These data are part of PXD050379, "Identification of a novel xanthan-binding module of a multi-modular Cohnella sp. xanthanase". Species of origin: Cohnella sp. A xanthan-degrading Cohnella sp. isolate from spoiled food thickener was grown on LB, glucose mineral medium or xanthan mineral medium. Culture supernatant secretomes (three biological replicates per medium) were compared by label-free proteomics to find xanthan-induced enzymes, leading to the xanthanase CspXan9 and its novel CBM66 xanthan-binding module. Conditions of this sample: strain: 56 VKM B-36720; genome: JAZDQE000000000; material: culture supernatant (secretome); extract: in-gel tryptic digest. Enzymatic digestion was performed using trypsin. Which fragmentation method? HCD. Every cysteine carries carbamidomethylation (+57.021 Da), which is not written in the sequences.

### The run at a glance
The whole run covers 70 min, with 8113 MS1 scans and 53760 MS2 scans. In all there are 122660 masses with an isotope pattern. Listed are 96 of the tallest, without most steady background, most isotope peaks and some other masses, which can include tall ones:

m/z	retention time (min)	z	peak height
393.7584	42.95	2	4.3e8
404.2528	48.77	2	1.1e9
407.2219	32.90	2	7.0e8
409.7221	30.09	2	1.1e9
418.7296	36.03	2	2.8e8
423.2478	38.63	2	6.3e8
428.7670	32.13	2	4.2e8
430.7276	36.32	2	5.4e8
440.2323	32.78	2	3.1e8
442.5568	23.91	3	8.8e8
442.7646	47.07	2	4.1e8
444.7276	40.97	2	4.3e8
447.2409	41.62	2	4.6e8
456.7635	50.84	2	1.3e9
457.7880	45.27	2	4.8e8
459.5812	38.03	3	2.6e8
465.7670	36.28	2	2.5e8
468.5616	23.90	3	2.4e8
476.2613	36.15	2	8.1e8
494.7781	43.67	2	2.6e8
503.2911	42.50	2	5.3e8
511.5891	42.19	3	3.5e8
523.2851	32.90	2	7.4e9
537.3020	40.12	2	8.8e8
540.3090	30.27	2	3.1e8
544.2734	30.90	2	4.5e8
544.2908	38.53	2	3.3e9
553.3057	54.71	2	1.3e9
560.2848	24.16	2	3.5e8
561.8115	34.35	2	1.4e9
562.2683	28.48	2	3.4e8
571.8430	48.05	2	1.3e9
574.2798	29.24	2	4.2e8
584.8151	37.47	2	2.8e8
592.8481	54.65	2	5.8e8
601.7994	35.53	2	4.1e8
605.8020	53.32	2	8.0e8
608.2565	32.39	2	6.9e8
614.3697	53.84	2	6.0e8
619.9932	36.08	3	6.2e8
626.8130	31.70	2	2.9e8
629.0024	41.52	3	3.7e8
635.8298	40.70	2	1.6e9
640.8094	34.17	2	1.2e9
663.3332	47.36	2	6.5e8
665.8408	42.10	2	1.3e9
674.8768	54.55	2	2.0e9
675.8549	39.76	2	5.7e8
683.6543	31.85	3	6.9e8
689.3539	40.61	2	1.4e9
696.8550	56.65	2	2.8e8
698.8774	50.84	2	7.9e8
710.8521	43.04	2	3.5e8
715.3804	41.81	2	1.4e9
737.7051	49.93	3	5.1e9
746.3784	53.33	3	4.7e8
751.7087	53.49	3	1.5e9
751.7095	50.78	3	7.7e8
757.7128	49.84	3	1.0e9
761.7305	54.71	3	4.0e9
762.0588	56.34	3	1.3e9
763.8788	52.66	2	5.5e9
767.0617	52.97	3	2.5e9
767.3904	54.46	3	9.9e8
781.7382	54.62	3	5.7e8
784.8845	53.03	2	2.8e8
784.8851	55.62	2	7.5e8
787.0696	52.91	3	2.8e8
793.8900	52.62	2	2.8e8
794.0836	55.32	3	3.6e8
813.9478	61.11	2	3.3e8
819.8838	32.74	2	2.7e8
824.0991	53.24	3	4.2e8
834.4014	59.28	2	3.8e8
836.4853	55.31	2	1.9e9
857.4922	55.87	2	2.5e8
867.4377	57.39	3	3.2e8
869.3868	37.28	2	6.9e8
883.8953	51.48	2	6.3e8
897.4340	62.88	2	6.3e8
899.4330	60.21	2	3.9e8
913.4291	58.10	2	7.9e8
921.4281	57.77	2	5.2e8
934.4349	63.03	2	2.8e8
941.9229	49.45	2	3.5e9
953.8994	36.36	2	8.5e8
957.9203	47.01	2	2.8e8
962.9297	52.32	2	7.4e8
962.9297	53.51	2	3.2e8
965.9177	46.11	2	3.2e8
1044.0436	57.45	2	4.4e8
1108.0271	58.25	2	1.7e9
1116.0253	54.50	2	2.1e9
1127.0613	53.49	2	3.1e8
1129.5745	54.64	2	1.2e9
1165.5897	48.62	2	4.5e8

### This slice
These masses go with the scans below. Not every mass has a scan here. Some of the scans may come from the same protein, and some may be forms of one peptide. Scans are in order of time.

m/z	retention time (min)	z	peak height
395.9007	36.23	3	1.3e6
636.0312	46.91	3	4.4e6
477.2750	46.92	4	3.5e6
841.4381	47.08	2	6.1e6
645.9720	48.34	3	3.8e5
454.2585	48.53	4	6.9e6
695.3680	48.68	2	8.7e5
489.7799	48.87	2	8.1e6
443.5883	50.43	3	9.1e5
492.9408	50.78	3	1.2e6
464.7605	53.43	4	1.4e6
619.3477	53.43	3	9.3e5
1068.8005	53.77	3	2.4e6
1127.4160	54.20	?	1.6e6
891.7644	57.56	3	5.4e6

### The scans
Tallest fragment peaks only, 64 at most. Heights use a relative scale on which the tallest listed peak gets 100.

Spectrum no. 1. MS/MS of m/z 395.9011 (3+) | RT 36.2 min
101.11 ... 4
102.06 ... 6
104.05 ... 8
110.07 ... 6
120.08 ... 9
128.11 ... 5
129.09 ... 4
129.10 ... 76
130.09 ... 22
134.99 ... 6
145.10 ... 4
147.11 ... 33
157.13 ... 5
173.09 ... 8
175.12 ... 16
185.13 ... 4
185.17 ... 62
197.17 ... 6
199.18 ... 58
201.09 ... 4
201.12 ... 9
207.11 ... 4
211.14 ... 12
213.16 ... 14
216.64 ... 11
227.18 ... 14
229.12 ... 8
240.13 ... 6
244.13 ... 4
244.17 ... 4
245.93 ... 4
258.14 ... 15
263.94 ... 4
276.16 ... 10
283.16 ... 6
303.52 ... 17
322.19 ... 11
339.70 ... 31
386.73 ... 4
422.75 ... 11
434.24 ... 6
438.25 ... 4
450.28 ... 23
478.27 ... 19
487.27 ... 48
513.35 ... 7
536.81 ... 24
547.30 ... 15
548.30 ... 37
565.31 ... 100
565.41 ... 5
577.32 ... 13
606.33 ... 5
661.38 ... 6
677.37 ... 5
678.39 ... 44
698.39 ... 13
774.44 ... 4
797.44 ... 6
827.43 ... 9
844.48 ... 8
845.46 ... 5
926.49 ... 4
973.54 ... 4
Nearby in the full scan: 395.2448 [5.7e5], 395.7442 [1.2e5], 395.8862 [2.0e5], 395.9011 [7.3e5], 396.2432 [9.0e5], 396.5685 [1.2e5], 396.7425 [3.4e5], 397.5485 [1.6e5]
Assigned peaks: 101.11 -> immonium K, 102.06 -> immonium E, 129.10 -> y1-H2O, 130.09 -> y1-NH3, 147.11 -> y1, 185.17 -> a2, 213.16 -> b2, 258.14 -> y2-H2O, 276.16 -> y2, 422.75 -> y7 2+, 478.27 -> y8-H2O 2+, 487.27 -> y8 2+, 536.81 -> y9 2+, 844.48 -> y7, 973.54 -> y8
Likeliest peptide: LVEAVRIEEK
Chance of being right: 85%
Alternatives: none

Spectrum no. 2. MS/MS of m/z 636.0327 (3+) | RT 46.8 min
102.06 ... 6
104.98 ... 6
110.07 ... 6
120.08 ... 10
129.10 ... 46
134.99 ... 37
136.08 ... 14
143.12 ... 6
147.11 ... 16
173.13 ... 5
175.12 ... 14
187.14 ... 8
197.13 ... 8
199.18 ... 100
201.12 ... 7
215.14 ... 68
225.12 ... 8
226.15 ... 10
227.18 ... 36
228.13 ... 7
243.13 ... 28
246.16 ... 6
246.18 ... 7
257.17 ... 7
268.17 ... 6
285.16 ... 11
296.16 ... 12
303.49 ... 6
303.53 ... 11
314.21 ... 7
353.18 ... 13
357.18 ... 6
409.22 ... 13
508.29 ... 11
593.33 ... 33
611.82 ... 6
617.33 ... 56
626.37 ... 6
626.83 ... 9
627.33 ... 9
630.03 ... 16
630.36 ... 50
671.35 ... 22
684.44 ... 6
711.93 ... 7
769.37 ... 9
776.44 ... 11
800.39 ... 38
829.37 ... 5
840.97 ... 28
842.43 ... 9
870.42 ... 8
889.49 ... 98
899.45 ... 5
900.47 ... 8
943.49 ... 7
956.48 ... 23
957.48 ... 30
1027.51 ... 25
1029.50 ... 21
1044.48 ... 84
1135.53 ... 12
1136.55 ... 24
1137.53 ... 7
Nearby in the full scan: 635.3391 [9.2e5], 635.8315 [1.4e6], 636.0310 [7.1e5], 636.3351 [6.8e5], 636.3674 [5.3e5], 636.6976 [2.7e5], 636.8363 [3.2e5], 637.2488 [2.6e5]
Assigned peaks: 102.06 -> immonium E, 175.12 -> y1, 226.15 -> b2, 593.33 -> y16 3+, 611.82 -> b11 2+, 630.03 -> parent-H2O 3+, 630.36 -> parent-NH3 3+, 684.44 -> y6, 711.93 -> y13 2+, 776.44 -> y14 2+, 840.97 -> y15 2+, 889.49 -> y16 2+
Likeliest peptide: KPEEIRPISGDVSLLPR
Chance of being right: 90%
Alternatives: none

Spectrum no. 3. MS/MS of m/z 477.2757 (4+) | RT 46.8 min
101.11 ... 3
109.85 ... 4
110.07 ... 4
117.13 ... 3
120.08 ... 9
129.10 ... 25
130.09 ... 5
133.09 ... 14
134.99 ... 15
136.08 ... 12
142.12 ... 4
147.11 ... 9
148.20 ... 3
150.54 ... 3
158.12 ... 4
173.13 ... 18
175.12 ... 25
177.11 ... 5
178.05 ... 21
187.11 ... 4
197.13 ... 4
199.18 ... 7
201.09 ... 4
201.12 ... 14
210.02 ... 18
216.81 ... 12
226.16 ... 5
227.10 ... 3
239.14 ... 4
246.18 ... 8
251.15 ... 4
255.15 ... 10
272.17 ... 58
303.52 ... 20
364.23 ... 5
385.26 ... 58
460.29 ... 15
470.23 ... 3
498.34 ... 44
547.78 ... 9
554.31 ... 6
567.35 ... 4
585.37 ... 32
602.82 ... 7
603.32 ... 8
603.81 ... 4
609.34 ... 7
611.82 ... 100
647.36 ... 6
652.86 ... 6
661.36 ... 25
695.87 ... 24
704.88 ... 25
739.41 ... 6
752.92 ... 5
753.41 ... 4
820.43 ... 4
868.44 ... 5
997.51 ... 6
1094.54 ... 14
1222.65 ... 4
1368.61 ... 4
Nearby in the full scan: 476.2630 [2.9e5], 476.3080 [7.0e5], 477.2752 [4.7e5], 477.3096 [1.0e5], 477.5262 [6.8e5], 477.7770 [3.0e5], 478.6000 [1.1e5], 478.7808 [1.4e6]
Same neutral mass as scan 2, in a different charge state and at about the same time. The peaks in common include scan 2's b2, b11 2+ and y1.
Assigned peaks: 101.11 -> a1, 173.13 -> internal-IS-CO, 175.12 -> y1, 201.12 -> internal-IS, 226.16 -> b2, 227.10 -> internal-PE, 255.15 -> y2-NH3, 272.17 -> y2, 385.26 -> y3, 498.34 -> y4, 554.31 -> b10 2+, 585.37 -> y5, 602.82 -> b11-H2O 2+, 603.32 -> b11-H2O 2+ M+1, 611.82 -> b11 2+, 661.36 -> b12 2+, 695.87 -> b13-H2O 2+, 704.88 -> b13 2+, 1222.65 -> b11
Likeliest peptide: KPEEIRPISGDVSLLPR
Chance of being right: 99%
Alternatives: none

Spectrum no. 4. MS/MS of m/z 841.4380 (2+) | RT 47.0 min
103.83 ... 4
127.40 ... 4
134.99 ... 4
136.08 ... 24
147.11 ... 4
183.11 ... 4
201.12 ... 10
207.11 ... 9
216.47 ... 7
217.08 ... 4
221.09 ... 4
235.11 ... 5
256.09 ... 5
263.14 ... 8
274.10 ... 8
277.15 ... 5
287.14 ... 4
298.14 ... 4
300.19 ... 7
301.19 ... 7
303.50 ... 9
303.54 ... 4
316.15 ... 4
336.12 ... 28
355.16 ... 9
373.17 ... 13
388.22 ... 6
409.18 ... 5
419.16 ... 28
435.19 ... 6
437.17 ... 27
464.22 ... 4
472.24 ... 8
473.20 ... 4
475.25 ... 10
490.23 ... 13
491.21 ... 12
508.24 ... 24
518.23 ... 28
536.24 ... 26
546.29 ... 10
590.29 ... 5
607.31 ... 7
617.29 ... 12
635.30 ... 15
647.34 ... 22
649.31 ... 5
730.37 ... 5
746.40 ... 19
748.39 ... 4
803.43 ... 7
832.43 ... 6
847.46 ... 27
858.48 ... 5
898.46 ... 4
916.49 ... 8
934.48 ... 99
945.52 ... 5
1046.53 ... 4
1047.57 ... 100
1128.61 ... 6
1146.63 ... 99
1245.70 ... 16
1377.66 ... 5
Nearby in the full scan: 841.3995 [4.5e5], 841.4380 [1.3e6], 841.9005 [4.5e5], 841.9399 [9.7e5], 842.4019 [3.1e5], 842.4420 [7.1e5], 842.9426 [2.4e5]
Assigned peaks: 136.08 -> immonium Y, 147.11 -> y1, 183.11 -> internal-TV-H2O, 201.12 -> internal-TV, 217.08 -> internal-DT, 221.09 -> b2, 256.09 -> internal-GDT-H2O, 274.10 -> internal-GDT, 298.14 -> internal-DTV-H2O, 300.19 -> internal-TVV, 301.19 -> y3, 316.15 -> internal-DTV, 336.12 -> b3, 373.17 -> internal-GDTV, 388.22 -> y4, 419.16 -> b4-H2O, 437.17 -> b4, 475.25 -> y5, 508.24 -> a5, 518.23 -> b5-H2O, 536.24 -> b5, 546.29 -> y6, 607.31 -> a6, 617.29 -> b6-H2O, 635.30 -> b6, 647.34 -> y7, 730.37 -> b7-H2O, 746.40 -> y8, 748.39 -> b7, 832.43 -> parent-H2O 2+, 847.46 -> y9, 934.48 -> y10, 1047.57 -> y11, 1128.61 -> y12-H2O, 1146.63 -> y12, 1245.70 -> y13
Likeliest peptide: YGDTVVLSTVTASSGPK
Chance of being right: 99%
Alternatives: none

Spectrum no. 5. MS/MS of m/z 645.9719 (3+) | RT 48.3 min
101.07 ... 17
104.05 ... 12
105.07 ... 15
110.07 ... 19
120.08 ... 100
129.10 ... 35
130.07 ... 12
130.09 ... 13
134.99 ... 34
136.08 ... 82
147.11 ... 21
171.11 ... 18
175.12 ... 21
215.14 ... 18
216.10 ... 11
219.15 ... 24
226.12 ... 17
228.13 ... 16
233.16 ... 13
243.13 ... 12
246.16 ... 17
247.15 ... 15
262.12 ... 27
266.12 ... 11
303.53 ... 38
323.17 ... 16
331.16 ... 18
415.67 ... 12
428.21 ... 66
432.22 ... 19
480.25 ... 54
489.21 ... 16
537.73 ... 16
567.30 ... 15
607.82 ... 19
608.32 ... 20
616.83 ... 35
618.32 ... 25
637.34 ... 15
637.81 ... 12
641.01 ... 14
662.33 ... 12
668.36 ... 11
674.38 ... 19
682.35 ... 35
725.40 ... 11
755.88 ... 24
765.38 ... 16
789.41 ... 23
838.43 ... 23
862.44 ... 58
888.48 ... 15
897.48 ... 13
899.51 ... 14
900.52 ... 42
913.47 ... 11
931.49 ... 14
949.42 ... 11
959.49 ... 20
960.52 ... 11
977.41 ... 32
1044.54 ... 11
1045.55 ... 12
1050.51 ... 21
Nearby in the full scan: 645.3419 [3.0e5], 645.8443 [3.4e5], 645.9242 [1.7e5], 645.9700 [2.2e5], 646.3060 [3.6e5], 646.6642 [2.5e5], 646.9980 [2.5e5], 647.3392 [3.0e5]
Assigned peaks: 104.05 -> immonium M, 110.07 -> immonium H, 120.08 -> immonium F, 136.08 -> immonium Y, 175.12 -> y1, 246.16 -> y2, 415.67 -> b6 2+, 432.22 -> y4, 480.25 -> y9 2+, 489.21 -> b7 2+, 537.73 -> b8 2+, 618.32 -> y6, 765.38 -> y7, 862.44 -> y8, 959.49 -> y9, 977.41 -> b7
Likeliest peptide: FMHHYNFPPFSVGEAR
Chance of being right: 99%
Alternatives: none

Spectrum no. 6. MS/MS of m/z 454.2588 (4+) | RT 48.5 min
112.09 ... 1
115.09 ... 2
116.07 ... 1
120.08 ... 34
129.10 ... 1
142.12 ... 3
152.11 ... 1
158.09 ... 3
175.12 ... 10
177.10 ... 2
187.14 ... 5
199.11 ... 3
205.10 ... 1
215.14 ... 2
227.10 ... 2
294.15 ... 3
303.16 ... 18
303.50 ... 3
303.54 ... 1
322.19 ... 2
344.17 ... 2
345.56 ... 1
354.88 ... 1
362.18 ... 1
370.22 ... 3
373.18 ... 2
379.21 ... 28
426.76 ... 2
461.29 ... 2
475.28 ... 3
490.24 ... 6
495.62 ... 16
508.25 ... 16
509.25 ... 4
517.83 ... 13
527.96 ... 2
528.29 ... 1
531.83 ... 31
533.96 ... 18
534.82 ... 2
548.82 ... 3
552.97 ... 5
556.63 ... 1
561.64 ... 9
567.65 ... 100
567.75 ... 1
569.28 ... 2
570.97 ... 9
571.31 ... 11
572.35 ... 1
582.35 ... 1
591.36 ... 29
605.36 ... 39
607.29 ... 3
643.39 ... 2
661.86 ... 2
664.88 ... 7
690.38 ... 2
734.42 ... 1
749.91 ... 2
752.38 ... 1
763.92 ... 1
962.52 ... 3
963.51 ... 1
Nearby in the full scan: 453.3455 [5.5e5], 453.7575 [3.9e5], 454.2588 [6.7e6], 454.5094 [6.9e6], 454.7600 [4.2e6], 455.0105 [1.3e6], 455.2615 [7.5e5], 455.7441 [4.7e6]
Assigned peaks: 112.09 -> immonium R-NH3, 120.08 -> immonium F, 158.09 -> y1-NH3, 175.12 -> y1, 177.10 -> internal-GF-CO, 187.14 -> a2, 199.11 -> internal-PE-CO, 205.10 -> internal-GF, 215.14 -> b2, 227.10 -> internal-PE, 294.15 -> y5-H2O 2+, 303.16 -> y5 2+, 322.19 -> y2, 354.88 -> b9 3+, 362.18 -> y3-NH3, 373.18 -> internal-TDR, 379.21 -> y3, 475.28 -> b8 2+, 490.24 -> y4-H2O, 495.62 -> y12 3+, 508.25 -> y4, 531.83 -> b9 2+, 533.96 -> y13 3+, 567.65 -> y14 3+, 605.36 -> b10 2+, 664.88 -> y11 2+, 734.42 -> y12-NH3 2+, 752.38 -> y6
Likeliest peptide: LTDRPIRPLFPEGFR
Chance of being right: 99%
Alternatives: none

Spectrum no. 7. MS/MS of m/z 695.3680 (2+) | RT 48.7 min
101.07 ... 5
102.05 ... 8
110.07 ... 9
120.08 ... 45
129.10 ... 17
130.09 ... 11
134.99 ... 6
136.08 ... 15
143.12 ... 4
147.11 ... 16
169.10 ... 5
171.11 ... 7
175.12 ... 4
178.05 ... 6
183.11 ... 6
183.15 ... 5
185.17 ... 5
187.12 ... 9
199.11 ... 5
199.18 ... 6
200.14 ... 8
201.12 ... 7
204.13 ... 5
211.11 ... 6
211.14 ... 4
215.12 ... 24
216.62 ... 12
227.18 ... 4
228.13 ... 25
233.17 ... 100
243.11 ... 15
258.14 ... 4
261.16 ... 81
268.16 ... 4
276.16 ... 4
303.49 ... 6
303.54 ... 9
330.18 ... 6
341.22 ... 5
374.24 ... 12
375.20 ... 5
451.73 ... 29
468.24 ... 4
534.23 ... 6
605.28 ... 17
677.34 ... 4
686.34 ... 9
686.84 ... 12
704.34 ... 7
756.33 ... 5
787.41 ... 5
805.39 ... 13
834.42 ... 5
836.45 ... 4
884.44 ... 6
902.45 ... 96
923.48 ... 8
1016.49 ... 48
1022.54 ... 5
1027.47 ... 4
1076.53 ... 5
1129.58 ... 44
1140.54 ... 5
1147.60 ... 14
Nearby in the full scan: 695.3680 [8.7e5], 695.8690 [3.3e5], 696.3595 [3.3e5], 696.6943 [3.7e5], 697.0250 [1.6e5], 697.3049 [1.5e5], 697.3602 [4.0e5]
Assigned peaks: 102.05 -> immonium E, 120.08 -> immonium F, 129.10 -> y1-H2O, 130.09 -> y1-NH3, 143.12 -> internal-VA-CO, 147.11 -> y1, 171.11 -> internal-VA, 183.11 -> internal-TV-H2O, 199.11 -> internal-PT, 199.18 -> internal-II-CO, 200.14 -> internal-IN-CO, 201.12 -> internal-TV, 227.18 -> internal-II, 228.13 -> internal-IN, 233.17 -> a2, 258.14 -> y2-H2O, 261.16 -> b2, 276.16 -> y2, 341.22 -> internal-IIN, 374.24 -> b3, 451.73 -> y8 2+, 605.28 -> y5, 704.34 -> y6, 805.39 -> y7, 884.44 -> y8-H2O, 902.45 -> y8, 1016.49 -> y9, 1129.58 -> y10
Likeliest peptide: FIINPTVAEEEK
Chance of being right: 99%
Alternatives: none

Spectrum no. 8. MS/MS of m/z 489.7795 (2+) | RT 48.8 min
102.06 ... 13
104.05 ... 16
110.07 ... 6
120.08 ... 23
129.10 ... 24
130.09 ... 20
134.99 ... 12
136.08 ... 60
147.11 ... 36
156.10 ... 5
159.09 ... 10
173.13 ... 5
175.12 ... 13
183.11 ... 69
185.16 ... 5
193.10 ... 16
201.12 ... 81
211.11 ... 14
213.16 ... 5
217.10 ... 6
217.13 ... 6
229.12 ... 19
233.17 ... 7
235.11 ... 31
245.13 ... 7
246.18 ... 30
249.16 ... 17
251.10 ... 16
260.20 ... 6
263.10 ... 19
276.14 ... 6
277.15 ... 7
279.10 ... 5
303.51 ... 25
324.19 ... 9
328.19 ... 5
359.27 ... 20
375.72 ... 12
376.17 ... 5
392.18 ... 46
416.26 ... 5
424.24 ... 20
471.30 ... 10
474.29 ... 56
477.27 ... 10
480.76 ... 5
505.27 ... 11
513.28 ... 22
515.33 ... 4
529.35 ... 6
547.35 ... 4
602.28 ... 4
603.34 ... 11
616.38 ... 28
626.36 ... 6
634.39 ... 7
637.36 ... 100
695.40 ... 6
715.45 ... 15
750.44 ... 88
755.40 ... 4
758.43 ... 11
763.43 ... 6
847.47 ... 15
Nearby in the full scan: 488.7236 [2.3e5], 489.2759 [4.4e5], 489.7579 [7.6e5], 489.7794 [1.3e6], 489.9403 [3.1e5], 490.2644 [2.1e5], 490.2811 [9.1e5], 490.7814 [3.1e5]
Assigned peaks: 102.06 -> a1, 129.10 -> y1-H2O, 130.09 -> y1-NH3, 136.08 -> immonium Y, 147.11 -> y1, 185.16 -> internal-VL-CO, 201.12 -> a2, 211.11 -> b2-H2O, 213.16 -> internal-VL, 229.12 -> b2, 246.18 -> y2, 249.16 -> internal-LY-CO, 251.10 -> internal-YD-CO, 277.15 -> internal-LY, 279.10 -> internal-YD, 324.19 -> b3-H2O, 328.19 -> internal-DIV, 359.27 -> y3, 375.72 -> y6 2+, 392.18 -> internal-LYD, 474.29 -> y4, 477.27 -> a4, 505.27 -> b4, 602.28 -> b5-H2O, 637.36 -> y5, 750.44 -> y6
Likeliest peptide: EVLYDIVK
Chance of being right: 98%
Alternatives: none

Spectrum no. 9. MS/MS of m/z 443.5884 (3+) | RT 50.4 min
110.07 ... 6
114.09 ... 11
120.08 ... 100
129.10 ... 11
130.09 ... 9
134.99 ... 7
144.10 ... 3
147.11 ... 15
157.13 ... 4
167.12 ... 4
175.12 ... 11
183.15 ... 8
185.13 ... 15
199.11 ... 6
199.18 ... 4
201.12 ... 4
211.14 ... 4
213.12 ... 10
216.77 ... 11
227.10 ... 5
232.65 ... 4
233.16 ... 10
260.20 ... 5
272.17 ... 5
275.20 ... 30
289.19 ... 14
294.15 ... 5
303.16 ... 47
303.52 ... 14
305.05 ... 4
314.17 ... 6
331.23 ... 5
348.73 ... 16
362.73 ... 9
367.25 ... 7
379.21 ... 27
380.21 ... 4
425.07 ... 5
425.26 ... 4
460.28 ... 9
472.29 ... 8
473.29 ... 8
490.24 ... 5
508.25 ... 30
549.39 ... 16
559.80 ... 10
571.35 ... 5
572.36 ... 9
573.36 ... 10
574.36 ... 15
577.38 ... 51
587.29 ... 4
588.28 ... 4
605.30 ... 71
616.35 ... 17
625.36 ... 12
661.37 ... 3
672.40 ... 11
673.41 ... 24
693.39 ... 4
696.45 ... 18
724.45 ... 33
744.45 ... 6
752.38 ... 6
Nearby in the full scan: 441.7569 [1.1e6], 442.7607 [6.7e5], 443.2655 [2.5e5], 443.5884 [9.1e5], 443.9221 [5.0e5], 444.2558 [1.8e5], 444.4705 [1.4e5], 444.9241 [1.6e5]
Relative to scan 6, the neutral mass is about 485.26 Da lighter. Recurring here: scan 6's y1, y3, y4, y5 2+ and y6. Moved by the same mass, divided by the ion's charge: that scan's b8 2+ to 232.65 (b4 2+ here), b9 2+ to 289.19 (b5 2+ here), b10 2+ to 362.73 (b6 2+ here).
Assigned peaks: 120.08 -> immonium F, 175.12 -> y1, 183.15 -> a2, 199.11 -> internal-PE-CO, 211.14 -> b2, 227.10 -> internal-PE, 232.65 -> b4 2+, 289.19 -> b5 2+, 294.15 -> y5-H2O 2+, 303.16 -> y5 2+, 362.73 -> b6 2+, 367.25 -> b3, 379.21 -> y3, 490.24 -> y4-H2O, 508.25 -> y4, 549.39 -> a5, 559.80 -> y9 2+, 577.38 -> b5, 587.29 -> y5-H2O, 588.28 -> y5-NH3, 605.30 -> y5, 616.35 -> y10 2+, 696.45 -> a6, 724.45 -> b6, 752.38 -> y6
Likeliest peptide: PIRPLFPEGFR
Chance of being right: 99%
Alternatives: none

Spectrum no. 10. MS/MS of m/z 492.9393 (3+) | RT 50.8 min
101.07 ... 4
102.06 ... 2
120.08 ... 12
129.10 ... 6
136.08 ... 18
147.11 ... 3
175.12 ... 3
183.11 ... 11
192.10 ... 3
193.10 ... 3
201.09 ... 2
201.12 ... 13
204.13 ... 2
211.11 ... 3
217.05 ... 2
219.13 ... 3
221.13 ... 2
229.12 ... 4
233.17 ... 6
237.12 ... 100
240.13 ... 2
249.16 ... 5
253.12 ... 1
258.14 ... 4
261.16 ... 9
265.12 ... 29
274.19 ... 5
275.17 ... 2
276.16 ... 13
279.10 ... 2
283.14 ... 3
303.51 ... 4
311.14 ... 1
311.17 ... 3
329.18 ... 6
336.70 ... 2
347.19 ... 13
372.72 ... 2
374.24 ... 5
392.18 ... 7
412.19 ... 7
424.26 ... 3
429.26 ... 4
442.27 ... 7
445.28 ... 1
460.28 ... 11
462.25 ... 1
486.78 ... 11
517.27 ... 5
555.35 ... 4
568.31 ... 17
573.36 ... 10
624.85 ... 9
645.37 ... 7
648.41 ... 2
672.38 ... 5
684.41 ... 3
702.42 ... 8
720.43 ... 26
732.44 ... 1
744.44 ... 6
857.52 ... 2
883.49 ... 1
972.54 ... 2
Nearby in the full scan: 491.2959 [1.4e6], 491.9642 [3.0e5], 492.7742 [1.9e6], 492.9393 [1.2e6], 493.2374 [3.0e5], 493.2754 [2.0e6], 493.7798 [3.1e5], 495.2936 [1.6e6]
Relative to scan 8, the neutral mass is about 498.25 Da heavier. Recurring here: that scan's b2. Moved by the same mass, divided by the ion's charge: that scan's y1 to 645.37 (y5 here), y2 to 744.44 (y6 here), y3 to 857.52 (y7 here), y4 to 972.54 (y8 here), y6 2+ to 624.85 (y10 2+ here).
Assigned peaks: 102.06 -> a1, 136.08 -> immonium Y, 175.12 -> y1, 201.12 -> a2, 211.11 -> b2-H2O, 229.12 -> b2, 274.19 -> y2, 372.72 -> y6 2+, 392.18 -> internal-LYD, 429.26 -> y7 2+, 486.78 -> y8 2+, 517.27 -> y4, 568.31 -> y9 2+, 624.85 -> y10 2+, 645.37 -> y5, 744.44 -> y6, 857.52 -> y7, 972.54 -> y8
Likeliest peptide: EVLYDIVKNEVR
Chance of being right: 99%
Alternatives: none

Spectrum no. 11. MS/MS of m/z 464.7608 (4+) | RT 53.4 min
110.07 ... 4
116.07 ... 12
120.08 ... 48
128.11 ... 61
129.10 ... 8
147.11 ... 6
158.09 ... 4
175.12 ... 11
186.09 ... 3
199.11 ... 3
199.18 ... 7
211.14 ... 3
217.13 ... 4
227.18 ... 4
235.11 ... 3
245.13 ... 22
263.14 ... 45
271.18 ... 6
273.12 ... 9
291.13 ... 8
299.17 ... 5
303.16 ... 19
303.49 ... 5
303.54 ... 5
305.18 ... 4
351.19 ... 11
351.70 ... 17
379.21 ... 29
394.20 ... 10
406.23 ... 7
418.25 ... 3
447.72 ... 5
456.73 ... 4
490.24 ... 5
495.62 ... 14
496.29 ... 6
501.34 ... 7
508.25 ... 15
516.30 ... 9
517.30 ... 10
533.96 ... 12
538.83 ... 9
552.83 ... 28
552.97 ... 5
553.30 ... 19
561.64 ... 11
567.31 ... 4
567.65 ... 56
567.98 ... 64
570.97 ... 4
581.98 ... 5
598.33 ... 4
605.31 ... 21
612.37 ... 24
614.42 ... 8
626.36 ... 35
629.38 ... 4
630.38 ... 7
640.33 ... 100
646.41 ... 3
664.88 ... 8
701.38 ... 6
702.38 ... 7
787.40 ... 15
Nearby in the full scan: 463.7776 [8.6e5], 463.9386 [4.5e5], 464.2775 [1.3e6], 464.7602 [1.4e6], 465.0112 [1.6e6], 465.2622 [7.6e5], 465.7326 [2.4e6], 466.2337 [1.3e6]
Relative to scan 6, this peptide measures about 42.01 Da heavier. Recurring here: scan 6's y1, y3, y4, y5 2+, y11 2+, y12 3+, y13 3+ and y14 3+. Moved by the same mass, divided by the ion's charge: scan 6's b8 2+ to 496.29, b9 2+ to 552.83, b10 2+ to 626.36.
Assigned peaks: 120.08 -> immonium F, 128.11 -> a1, 158.09 -> y1-NH3, 175.12 -> y1, 211.14 -> internal-PI, 217.13 -> internal-FP-CO, 245.13 -> internal-FP, 303.16 -> y5 2+, 379.21 -> y3, 490.24 -> y4-H2O, 495.62 -> y12 3+, 496.29 -> b8 2+, 508.25 -> y4, 533.96 -> y13 3+, 552.83 -> b9 2+, 567.65 -> y14 3+, 567.98 -> y14 3+ M+1, 605.31 -> y5, 626.36 -> b10 2+, 664.88 -> y11 2+
Likeliest peptide: (+42.01)-LTDRPIRPLFPEGFR
Chance of being right: 80%
Alternatives: none

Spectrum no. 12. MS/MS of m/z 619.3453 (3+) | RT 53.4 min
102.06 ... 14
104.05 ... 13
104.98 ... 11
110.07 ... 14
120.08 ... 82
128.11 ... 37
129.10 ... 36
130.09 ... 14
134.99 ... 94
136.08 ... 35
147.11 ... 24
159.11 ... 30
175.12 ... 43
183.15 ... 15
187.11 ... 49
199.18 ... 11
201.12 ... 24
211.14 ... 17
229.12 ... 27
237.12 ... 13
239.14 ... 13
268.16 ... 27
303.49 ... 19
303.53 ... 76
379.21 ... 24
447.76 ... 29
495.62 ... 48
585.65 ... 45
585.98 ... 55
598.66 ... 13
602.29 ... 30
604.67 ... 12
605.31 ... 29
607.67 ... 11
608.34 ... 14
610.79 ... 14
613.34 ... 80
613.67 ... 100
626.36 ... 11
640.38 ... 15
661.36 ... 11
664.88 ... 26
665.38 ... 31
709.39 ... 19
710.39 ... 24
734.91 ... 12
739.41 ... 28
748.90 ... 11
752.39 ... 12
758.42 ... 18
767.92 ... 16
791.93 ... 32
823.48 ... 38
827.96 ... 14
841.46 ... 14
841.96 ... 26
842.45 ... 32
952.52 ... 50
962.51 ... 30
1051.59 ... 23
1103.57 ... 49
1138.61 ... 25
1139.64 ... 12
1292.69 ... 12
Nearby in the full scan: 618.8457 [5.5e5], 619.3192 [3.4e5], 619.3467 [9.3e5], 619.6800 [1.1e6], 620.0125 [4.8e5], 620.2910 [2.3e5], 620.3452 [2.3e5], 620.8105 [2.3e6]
Against scan 6, the neutral mass is about 42.01 Da heavier. Shared peaks include that scan's y1, y3, y6, y11 2+ and y12 3+. Shifted by that mass, divided by the ion's charge: that scan's b10 2+ to 626.36.
Assigned peaks: 102.06 -> immonium E, 120.08 -> immonium F, 128.11 -> a1, 175.12 -> y1, 239.14 -> b2-H2O, 379.21 -> y3, 447.76 -> b7 2+, 495.62 -> y12 3+, 605.31 -> y5, 613.34 -> parent-H2O 3+, 613.67 -> parent-NH3 3+, 626.36 -> b10 2+, 664.88 -> y11 2+, 665.38 -> y11 2+ M+1, 739.41 -> b12 2+, 752.39 -> y6, 767.92 -> b13 2+, 791.93 -> y13-NH3 2+, 841.46 -> b14 2+, 841.96 -> y14-H2O 2+, 842.45 -> y14-NH3 2+, 962.51 -> y8
Likeliest peptide: (+42.01)-LTDRPIRPLFPEGFR
Chance of being right: 55%
Alternatives: none

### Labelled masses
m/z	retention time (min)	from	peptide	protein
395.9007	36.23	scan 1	LVEAVRIEEK	pnp
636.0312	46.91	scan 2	KPEEIRPISGDVSLLPR	pnp
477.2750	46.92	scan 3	KPEEIRPISGDVSLLPR	pnp
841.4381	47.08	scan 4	YGDTVVLSTVTASSGPK	pnp
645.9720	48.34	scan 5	FMHHYNFPPFSVGEAR	pnp
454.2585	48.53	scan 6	LTDRPIRPLFPEGFR	pnp
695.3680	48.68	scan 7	FIINPTVAEEEK	pnp
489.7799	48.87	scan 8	EVLYDIVK	pnp
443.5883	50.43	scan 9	PIRPLFPEGFR	pnp
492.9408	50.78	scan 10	EVLYDIVKNEVR	pnp
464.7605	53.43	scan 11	(+42.01)-LTDRPIRPLFPEGFR (uncertain)	pnp, if the peptide is right
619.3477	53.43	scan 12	(+42.01)-LTDRPIRPLFPEGFR (uncertain)	pnp, if the peptide is right
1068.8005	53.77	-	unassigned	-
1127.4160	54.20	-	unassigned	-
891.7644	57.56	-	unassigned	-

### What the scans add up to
- Scans 1, 2, 3, 4, 5, 6, 7, 8, 9 and 10: 9 peptides of Polyribonucleotide nucleotidyltransferase (pnp, A0ABT6TIN8, Cohnella hashimotonis). These scans cover residues 33-49, 91-105, 158-169, 251-260, 294-305, 319-335 and 375-390 of its 700 residues. Scans 11 and 12 may belong here too.